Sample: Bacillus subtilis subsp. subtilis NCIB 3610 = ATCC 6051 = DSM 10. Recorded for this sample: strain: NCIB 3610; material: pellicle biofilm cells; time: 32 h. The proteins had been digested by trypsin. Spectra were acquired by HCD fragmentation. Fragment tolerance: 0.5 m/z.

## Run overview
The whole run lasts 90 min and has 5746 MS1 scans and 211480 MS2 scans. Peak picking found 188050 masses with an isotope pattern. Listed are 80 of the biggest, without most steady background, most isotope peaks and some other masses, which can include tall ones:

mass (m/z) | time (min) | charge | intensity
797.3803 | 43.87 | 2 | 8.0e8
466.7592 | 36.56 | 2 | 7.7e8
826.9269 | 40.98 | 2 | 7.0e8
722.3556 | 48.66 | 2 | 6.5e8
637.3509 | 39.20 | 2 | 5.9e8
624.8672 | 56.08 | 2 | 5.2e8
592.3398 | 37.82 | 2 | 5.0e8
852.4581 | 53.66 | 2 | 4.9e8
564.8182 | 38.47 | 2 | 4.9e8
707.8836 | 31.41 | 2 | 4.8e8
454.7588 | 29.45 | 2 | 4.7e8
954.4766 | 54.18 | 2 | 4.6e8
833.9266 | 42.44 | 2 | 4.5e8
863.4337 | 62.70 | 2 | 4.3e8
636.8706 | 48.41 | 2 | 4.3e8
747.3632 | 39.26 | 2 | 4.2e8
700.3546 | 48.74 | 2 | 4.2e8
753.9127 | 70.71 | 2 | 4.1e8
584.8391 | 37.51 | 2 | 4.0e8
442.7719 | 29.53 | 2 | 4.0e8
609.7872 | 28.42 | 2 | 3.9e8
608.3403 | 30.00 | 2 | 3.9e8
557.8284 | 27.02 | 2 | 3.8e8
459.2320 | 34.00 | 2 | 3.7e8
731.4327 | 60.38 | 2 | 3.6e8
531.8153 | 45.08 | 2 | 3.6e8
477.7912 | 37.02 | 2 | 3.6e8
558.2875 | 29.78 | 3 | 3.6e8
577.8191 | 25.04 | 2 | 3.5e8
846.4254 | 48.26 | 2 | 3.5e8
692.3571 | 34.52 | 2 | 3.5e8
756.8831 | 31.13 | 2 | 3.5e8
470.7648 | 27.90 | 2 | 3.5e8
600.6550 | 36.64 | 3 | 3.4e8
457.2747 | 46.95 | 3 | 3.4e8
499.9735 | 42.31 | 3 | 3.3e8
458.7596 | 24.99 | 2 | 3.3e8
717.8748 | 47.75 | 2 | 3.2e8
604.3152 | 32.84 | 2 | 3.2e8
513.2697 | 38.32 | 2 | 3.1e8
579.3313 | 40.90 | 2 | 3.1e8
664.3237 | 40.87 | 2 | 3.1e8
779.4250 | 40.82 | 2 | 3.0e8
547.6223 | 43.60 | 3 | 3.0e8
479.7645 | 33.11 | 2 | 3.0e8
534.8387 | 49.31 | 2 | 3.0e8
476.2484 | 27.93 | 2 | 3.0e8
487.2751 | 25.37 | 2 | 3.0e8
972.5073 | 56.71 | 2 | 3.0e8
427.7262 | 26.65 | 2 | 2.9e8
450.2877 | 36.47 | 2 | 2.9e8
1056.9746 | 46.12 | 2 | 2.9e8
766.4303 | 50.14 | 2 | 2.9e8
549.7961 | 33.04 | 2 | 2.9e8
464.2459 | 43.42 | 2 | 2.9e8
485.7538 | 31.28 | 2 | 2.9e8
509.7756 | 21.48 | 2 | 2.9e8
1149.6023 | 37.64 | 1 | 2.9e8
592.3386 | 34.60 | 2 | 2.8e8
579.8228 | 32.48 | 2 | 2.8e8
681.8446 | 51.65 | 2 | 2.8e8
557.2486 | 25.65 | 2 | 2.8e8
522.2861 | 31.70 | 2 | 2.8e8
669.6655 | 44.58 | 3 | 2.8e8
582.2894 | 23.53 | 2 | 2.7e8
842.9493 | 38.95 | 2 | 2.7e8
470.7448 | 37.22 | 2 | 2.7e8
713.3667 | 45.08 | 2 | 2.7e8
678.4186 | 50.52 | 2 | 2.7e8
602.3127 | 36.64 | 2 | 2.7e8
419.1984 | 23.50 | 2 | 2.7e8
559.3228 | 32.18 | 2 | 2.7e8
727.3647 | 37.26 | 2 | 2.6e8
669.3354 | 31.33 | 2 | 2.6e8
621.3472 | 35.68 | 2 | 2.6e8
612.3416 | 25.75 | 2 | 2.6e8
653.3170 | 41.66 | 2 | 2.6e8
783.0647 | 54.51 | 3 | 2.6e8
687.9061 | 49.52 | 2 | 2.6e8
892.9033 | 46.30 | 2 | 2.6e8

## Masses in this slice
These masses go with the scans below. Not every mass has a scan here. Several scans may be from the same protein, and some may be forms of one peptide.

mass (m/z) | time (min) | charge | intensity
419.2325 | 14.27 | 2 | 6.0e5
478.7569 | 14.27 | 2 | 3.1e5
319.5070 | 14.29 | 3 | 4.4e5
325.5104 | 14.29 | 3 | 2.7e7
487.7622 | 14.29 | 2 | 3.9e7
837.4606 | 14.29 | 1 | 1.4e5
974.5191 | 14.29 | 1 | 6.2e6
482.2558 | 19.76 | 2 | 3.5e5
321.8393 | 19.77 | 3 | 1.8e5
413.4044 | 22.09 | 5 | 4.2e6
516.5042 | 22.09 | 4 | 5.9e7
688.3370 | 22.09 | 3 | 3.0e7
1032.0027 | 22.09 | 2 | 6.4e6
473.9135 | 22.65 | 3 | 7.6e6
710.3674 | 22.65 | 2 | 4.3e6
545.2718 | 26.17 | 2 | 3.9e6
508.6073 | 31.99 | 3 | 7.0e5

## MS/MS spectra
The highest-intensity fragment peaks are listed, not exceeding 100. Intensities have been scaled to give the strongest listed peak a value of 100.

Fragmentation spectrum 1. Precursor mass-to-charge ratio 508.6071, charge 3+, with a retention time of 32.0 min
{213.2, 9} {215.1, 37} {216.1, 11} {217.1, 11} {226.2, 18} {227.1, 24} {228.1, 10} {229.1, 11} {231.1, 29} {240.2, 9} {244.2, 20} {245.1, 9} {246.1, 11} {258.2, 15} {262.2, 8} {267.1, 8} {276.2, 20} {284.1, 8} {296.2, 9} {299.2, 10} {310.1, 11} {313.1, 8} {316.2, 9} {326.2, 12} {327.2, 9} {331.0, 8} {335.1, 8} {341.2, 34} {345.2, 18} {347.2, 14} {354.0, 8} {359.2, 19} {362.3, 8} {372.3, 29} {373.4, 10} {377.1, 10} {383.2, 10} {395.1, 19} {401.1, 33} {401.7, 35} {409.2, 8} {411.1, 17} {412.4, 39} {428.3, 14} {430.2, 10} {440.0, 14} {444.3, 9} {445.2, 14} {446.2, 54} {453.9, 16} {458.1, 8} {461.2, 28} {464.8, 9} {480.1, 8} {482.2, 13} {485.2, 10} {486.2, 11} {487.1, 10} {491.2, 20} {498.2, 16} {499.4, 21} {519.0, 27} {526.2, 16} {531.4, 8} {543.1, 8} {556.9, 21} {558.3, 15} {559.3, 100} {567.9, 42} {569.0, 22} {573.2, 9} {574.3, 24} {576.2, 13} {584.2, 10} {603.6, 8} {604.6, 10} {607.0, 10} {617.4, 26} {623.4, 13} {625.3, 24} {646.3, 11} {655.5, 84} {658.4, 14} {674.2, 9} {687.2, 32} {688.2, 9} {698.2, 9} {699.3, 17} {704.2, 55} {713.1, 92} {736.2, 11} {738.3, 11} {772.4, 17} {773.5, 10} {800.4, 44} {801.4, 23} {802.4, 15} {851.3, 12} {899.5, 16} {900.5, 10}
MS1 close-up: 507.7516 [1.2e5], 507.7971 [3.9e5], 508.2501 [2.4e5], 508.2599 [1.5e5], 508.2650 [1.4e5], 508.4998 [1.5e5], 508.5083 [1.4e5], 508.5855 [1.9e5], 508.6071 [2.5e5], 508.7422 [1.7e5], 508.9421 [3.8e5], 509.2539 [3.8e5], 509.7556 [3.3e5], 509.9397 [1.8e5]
Peak labels: {"276.2": "y2+", "347.2": "y3+", "461.2": "y4+", "574.3": "y5+", "687.2": "y6+", "800.4": "y7+", "401.1": "y7++", "899.5": "y8+", "519.0": "y9++", "655.5": "y12++", "713.1": "y13++", "215.1": "b2+", "316.2": "b3+", "313.1": "b6++", "625.3": "b6+ or b12++", "688.2": "y6+ isotope", "801.4": "y7+ isotope", "900.5": "y8+ isotope"}
Peptide candidates:
1. VDTGDHVIIINAEK (prob. 0.99)

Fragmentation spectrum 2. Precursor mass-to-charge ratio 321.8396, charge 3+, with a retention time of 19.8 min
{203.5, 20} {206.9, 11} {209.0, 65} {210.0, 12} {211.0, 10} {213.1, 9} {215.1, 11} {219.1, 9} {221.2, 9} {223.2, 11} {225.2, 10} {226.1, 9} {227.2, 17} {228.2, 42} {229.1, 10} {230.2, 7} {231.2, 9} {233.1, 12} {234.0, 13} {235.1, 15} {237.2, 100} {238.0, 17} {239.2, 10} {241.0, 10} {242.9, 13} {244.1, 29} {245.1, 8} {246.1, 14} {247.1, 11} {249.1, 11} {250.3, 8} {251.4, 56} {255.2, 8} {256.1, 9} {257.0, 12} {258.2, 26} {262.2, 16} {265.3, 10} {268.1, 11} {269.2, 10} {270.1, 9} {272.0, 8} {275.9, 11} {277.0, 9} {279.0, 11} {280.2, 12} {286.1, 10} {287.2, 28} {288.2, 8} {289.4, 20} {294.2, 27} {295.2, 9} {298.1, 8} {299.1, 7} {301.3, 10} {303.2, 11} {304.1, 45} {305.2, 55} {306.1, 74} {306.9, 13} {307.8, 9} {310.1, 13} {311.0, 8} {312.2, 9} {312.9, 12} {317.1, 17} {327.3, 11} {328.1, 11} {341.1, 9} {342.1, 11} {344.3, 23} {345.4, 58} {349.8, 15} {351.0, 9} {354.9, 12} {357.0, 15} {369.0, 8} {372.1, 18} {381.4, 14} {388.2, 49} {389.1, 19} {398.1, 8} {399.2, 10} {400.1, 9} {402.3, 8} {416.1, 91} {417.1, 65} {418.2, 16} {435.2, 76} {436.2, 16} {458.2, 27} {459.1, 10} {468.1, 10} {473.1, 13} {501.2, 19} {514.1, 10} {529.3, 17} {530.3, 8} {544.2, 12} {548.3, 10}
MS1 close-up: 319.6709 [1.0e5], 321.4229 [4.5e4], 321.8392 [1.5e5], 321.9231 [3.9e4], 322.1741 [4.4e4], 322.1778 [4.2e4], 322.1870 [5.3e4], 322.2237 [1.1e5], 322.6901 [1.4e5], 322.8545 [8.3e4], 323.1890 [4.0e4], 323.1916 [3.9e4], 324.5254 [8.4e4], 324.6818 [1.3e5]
Peak labels: {"306.1": "y2+", "435.2": "y3+", "548.3": "y4+", "244.1": "b2+", "416.1": "b4+", "209.0": "b4++", "529.3": "b5+", "398.1": "b4-H2O+", "436.2": "y3+ isotope"}
Peptide candidates:
1. SRTALEMR (prob. 0.90)

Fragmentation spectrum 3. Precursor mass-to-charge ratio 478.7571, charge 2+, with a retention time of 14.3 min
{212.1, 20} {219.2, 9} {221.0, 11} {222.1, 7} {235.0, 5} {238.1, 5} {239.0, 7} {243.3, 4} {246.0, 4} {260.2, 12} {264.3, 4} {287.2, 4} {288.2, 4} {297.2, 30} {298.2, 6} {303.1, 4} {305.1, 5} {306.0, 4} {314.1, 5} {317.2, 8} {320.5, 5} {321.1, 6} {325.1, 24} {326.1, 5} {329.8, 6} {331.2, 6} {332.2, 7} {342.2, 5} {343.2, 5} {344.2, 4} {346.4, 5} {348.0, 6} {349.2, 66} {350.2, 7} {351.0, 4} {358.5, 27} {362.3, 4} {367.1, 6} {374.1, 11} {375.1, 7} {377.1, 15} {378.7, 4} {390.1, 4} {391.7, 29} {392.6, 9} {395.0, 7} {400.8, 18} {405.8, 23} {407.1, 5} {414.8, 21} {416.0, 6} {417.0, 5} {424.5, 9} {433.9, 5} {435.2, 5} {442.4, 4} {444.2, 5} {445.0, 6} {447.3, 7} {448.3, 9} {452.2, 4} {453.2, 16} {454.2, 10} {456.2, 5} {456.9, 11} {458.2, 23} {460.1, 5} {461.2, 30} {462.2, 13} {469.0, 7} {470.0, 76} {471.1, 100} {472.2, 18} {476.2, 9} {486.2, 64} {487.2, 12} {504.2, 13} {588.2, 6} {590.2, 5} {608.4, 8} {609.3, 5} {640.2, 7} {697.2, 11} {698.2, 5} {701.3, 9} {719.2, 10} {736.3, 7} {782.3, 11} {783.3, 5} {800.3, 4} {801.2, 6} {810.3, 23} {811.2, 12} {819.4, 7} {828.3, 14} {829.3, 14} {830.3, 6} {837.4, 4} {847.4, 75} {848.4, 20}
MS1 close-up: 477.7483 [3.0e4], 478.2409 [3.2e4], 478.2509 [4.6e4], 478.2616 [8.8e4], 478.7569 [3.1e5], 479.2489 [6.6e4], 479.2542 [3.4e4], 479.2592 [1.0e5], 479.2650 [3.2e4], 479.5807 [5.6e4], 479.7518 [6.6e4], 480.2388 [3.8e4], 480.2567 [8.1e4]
Peak labels: none
Peptide candidates: no reliable match

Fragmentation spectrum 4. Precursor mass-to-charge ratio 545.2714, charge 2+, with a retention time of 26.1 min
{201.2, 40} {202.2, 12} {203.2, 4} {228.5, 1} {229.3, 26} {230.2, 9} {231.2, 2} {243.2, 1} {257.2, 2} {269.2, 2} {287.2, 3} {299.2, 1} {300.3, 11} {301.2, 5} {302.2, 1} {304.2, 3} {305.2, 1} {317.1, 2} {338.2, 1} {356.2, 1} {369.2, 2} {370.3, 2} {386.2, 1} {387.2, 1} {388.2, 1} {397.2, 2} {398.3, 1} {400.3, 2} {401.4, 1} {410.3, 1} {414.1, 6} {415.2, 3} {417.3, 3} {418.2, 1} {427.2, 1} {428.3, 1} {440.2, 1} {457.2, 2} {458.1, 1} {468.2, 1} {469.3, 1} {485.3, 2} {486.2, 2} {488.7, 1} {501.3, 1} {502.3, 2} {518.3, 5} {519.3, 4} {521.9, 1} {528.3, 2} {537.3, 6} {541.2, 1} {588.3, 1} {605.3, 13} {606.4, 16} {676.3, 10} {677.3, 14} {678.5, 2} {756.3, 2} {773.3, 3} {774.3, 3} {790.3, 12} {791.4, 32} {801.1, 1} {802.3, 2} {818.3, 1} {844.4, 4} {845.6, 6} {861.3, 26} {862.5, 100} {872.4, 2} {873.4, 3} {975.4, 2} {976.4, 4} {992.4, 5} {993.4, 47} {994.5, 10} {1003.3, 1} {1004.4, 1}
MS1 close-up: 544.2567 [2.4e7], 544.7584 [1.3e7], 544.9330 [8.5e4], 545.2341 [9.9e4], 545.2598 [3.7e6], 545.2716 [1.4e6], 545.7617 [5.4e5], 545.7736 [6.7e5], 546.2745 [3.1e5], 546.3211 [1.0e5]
Peak labels: {"304.2": "y2+", "417.3": "y3+", "518.3": "y4+", "605.3": "y5+", "676.3": "y6+", "790.3": "y7+", "861.3": "y8+", "992.4": "y9+", "300.3": "b3+", "414.1": "b4+", "485.3": "b5+", "773.3": "y7-NH3+", "844.4": "y8-NH3+", "201.2": "a2+"}
Peptide candidates:
1. PMANASTIER (prob. 0.99)

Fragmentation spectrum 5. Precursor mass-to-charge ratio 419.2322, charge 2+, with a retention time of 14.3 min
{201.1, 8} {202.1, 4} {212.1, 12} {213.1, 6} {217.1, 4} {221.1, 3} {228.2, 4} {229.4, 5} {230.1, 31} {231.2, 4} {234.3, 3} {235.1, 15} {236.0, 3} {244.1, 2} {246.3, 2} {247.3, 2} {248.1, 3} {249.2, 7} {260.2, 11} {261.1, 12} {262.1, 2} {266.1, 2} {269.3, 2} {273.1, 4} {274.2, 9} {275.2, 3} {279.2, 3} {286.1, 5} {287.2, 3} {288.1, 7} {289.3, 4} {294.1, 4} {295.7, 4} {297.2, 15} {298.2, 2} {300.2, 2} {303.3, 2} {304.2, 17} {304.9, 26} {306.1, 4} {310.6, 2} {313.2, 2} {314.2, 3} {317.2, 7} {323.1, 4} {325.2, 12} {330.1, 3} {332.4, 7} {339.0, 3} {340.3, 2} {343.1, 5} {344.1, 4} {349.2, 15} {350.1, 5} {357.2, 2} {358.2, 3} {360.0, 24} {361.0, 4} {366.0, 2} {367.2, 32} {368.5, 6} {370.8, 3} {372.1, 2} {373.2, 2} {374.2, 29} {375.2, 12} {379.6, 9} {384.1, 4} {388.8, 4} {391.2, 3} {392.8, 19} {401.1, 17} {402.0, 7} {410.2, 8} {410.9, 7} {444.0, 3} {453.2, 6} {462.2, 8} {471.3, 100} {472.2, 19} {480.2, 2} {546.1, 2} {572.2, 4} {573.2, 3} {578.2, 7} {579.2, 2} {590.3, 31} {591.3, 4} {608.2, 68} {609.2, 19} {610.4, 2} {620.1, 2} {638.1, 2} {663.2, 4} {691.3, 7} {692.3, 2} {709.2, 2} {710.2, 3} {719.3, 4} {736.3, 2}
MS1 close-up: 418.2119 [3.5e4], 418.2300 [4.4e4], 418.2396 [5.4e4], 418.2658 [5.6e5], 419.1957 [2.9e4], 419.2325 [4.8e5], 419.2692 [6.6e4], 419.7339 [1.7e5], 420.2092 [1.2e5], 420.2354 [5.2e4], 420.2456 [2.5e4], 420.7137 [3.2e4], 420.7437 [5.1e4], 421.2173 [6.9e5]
Peak labels: {"260.2": "y2+", "317.2": "y3+", "374.2": "y4+", "471.3": "y5+", "608.2": "y6+", "304.9": "y6++", "230.1": "b2+", "367.2": "b3+", "261.1": "b5++", "578.2": "b6+", "691.3": "b7+", "300.2": "y3-NH3+", "212.1": "b2-H2O+", "349.2": "b3-H2O+", "410.2": "precursor-H2O++", "472.2": "y5+ isotope", "579.2": "b6+ isotope", "609.2": "y6+ isotope", "692.3": "b7+ isotope"}
Peptide candidates:
1. TQHPGGLK (prob. 0.99)

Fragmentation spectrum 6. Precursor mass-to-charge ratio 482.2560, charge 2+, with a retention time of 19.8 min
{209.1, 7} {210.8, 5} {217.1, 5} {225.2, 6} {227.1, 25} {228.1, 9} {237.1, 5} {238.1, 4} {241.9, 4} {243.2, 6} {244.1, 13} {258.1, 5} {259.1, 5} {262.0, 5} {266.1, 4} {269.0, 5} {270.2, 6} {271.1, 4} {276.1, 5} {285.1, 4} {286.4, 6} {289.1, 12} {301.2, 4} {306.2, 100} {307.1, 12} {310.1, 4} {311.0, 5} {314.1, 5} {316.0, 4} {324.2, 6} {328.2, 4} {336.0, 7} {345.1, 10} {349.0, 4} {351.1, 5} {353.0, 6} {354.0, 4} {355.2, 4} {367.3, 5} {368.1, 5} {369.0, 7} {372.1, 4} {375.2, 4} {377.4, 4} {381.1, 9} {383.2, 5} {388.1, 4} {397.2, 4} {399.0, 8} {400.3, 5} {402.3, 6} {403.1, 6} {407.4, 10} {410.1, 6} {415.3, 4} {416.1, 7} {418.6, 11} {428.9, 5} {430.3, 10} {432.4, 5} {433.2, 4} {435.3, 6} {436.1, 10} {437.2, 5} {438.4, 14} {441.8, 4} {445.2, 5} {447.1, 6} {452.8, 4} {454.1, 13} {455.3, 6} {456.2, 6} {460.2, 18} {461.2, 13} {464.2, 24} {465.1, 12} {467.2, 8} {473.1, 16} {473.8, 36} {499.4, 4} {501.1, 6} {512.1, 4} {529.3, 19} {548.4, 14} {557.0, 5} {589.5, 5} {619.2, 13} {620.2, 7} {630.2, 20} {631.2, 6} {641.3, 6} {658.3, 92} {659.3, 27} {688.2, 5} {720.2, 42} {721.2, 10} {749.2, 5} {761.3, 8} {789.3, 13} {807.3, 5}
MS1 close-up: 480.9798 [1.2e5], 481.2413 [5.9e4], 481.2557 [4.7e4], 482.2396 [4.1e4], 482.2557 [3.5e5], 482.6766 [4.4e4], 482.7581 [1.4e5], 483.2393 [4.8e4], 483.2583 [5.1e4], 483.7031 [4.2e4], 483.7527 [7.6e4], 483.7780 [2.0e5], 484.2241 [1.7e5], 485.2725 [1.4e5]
Same neutral mass as scan 2, in a different charge state and at about the same time. Shared peaks include scan 2's b2+, b4+, b5+, y2+, y3+ and y4+.
Peak labels: {"306.2": "y2+", "435.3": "y3+", "548.4": "y4+", "619.2": "y5+", "720.2": "y6+", "244.1": "b2+", "345.1": "b3+", "416.1": "b4+", "529.3": "b5+", "658.3": "b6+", "789.3": "b7+", "289.1": "y2-NH3+", "227.1": "b2-NH3+", "328.2": "b3-NH3+", "399.0": "b4-NH3+", "641.3": "b6-NH3+", "473.1": "precursor-H2O++", "659.3": "b6+ isotope", "721.2": "y6+ isotope"}
Peptide candidates:
1. SRTALEMR (prob. 0.99)

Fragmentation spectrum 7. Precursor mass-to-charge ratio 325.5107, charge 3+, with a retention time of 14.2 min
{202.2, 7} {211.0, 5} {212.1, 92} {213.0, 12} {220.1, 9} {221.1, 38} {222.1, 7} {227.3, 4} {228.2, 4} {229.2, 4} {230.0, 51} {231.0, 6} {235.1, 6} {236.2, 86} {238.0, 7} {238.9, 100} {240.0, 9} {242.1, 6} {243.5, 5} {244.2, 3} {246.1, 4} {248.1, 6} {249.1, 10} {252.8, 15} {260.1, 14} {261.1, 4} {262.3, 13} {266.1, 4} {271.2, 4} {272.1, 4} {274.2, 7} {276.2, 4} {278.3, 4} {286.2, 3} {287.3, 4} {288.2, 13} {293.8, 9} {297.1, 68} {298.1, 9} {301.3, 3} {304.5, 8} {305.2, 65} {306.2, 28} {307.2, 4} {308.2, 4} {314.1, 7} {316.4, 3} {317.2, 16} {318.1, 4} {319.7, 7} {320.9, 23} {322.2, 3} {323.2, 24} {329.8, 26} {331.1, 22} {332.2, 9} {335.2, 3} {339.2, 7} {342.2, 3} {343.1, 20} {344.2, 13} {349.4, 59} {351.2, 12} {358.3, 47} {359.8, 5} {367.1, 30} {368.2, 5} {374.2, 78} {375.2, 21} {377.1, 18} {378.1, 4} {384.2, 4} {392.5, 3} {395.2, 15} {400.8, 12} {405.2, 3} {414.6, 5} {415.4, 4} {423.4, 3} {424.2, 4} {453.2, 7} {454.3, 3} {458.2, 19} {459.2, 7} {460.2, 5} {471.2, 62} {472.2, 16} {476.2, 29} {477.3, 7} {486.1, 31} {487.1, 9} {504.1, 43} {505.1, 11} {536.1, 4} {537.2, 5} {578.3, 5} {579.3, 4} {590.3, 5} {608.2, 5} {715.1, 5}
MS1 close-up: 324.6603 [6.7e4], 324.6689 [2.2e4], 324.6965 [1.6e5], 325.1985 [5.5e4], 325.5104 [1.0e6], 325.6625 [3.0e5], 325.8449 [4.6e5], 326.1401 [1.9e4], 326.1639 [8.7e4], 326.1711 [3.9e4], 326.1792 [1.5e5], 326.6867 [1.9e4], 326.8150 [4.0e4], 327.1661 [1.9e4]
Compared with scan 5, this peptide measures about 137.06 Da heavier. The two peak together, so the shorter may have broken off the longer in the ion source. The peaks in common include scan 5's y2+, y3+, y4+, y5+ and y6+. Shifted by that mass, divided by the ion's charge: scan 5's b2+ to 367.1 (b3+ here), b3+ to 504.1 (b4+ here), b5++ to 329.8 (b6++ here).
Peak labels: {"260.1": "y2+", "317.2": "y3+", "374.2": "y4+", "471.2": "y5+", "236.2": "y5++", "608.2": "y6+", "367.1": "b3+", "504.1": "b4+", "252.8": "b4++", "329.8": "b6++", "358.3": "b7++", "368.2": "b3+ isotope", "375.2": "y4+ isotope", "472.2": "y5+ isotope", "505.1": "b4+ isotope"}
Peptide candidates:
1. HTQHPGGLK (prob. 0.99)

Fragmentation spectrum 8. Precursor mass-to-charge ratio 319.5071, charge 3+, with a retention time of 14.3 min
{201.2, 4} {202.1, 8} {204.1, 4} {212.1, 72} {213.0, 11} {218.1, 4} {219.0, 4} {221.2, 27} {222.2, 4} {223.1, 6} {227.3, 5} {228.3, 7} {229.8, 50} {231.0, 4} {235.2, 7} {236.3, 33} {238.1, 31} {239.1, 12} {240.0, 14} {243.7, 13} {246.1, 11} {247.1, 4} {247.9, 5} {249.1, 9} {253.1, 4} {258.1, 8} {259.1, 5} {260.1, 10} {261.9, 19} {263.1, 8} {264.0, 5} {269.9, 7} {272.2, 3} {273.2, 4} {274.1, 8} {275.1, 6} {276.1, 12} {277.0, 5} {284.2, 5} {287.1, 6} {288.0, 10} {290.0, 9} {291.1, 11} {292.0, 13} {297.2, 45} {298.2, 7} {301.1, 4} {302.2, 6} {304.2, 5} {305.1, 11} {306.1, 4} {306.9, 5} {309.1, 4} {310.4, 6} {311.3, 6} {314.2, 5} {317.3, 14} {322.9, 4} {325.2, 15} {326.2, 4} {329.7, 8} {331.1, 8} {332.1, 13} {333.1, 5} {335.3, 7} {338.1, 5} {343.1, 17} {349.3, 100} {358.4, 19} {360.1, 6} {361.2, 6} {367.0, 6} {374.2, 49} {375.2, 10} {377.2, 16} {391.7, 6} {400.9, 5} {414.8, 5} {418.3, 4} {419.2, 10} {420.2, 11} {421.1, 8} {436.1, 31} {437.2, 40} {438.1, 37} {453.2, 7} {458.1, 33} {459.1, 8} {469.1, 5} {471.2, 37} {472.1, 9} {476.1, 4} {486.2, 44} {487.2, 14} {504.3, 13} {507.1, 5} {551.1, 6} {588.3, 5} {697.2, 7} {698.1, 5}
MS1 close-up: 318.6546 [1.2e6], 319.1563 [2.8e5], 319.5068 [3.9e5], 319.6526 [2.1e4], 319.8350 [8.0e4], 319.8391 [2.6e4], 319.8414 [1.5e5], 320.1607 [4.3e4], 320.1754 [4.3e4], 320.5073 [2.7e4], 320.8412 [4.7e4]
Peak labels: none
Peptide candidates: none found

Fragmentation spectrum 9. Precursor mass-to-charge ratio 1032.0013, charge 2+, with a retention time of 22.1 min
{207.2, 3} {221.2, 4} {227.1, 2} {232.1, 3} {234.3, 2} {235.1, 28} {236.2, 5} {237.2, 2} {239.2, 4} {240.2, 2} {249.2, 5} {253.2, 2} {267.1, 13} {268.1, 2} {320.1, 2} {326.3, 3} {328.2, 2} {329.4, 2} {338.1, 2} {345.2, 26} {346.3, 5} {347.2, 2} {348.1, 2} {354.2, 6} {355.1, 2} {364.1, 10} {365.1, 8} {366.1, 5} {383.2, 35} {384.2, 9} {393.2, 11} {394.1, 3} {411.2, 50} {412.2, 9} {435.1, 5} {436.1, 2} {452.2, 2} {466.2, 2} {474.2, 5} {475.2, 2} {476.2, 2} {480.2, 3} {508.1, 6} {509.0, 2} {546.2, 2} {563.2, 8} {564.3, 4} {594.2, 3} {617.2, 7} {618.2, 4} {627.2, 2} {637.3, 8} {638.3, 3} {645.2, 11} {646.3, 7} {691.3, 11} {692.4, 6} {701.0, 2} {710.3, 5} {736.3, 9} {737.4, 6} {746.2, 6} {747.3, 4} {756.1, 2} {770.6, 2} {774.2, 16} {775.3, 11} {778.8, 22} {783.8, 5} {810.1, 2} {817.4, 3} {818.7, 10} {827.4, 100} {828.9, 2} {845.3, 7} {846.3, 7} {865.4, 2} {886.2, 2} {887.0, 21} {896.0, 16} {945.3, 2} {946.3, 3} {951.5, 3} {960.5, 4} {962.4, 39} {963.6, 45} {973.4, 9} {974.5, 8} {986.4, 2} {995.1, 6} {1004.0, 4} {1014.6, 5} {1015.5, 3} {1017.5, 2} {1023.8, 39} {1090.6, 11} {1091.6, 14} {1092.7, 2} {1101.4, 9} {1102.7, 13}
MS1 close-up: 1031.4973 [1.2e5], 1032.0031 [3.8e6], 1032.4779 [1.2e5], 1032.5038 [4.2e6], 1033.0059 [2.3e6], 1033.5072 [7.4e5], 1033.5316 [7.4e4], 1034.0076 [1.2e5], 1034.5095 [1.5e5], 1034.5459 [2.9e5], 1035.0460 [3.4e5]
Peak labels: {"232.1": "y2+", "345.2": "y3+", "474.2": "y4+", "637.3": "y5+", "736.3": "y6+", "865.4": "y7+", "962.4": "y8+", "1090.6": "y9+", "778.8": "y13++", "411.2": "b4+", "508.1": "b5+", "645.2": "b6+", "774.2": "b7+", "845.3": "b8+", "973.4": "b9+", "1101.4": "b10+", "393.2": "b4-H2O+", "627.2": "b6-H2O+", "383.2": "a4+", "480.2": "a5+", "617.2": "a6+", "746.2": "a7+", "817.4": "a8+", "827.4": "y14++ or b8-H2O+", "1023.8": "precursor-NH3++", "394.1": "b4-H2O+ isotope", "412.2": "b4+ isotope", "475.2": "y4+ isotope", "509.0": "b5+ isotope", "638.3": "y5+ isotope", "737.4": "y6+ isotope"}
Peptide candidates:
1. GSEHPHEAQKPEVYELRG (prob. 0.99)

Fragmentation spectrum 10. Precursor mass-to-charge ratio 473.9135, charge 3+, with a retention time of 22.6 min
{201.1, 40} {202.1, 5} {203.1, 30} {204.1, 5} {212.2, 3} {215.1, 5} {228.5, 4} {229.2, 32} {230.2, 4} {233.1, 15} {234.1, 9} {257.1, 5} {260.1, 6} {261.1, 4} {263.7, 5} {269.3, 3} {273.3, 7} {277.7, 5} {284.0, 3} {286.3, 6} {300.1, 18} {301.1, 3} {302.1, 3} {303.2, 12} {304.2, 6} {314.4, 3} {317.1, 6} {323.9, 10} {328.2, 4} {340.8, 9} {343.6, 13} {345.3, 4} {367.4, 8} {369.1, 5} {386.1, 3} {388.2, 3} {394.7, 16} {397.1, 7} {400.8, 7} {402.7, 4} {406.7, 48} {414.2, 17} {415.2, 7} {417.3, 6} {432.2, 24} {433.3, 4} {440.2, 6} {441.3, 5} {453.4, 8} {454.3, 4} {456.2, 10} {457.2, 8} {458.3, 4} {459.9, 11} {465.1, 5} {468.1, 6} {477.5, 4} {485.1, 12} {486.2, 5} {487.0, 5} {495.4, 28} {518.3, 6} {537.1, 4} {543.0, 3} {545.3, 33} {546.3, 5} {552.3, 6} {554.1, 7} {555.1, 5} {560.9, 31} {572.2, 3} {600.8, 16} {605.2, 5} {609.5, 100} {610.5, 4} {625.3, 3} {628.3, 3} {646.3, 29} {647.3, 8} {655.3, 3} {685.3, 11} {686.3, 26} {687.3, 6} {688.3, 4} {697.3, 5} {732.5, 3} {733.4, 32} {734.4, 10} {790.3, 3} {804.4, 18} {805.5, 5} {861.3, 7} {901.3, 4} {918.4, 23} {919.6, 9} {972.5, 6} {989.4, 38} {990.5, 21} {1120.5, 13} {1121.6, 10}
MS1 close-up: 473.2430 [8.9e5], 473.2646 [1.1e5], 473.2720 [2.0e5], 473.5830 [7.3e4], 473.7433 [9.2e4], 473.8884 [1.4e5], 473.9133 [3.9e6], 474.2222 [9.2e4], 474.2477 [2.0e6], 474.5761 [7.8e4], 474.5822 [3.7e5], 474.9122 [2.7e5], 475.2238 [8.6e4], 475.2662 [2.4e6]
Peak labels: {"303.2": "y2+", "432.2": "y3+", "545.3": "y4+", "646.3": "y5+", "323.9": "y5++", "733.4": "y6+", "804.4": "y7+", "402.7": "y7++", "918.4": "y8+", "459.9": "y8++", "989.4": "y9+", "495.4": "y9++", "1120.5": "y10+", "560.9": "y10++", "609.5": "y11++", "406.7": "y11+++", "203.1": "b2+", "300.1": "b3+", "414.2": "y3-H2O+", "433.3": "y3+ isotope", "546.3": "y4+ isotope", "647.3": "y5+ isotope", "734.4": "y6+ isotope", "805.5": "y7+ isotope", "919.6": "y8+ isotope", "990.5": "y9+ isotope", "1121.6": "y10+ isotope"}
Peptide candidates:
1. TTPMANASTIERK (prob. 0.99)

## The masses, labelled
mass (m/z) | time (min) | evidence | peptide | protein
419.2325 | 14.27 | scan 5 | TQHPGGLK | rplM
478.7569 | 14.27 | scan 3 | not assigned | -
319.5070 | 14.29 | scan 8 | not assigned | -
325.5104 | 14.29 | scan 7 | HTQHPGGLK | rplM
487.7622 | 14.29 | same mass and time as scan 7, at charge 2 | HTQHPGGLK | rplM
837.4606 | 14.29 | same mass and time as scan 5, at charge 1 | TQHPGGLK | rplM
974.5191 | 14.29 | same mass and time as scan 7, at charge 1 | HTQHPGGLK | rplM
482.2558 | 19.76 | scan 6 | SRTALEMR | rplM
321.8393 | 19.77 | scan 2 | SRTALEMR | rplM
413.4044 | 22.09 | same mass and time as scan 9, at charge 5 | GSEHPHEAQKPEVYELRG | rplM
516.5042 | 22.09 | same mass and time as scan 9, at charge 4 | GSEHPHEAQKPEVYELRG | rplM
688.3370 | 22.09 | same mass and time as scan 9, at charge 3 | GSEHPHEAQKPEVYELRG | rplM
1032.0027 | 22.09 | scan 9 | GSEHPHEAQKPEVYELRG | rplM
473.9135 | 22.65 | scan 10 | TTPMANASTIERK | rplM
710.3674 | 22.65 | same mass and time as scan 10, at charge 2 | TTPMANASTIERK | rplM
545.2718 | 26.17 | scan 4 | PMANASTIER | rplM
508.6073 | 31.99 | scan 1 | VDTGDHVIIINAEK | rplM

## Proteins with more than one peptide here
- Scans 1, 2, 4, 5, 6, 7, 9 and 10: 7 peptides of Large ribosomal subunit protein uL13 (rplM, P70974). These scans cover residues 3-15, 49-62, 78-94 and 128-145 of its 145 residues.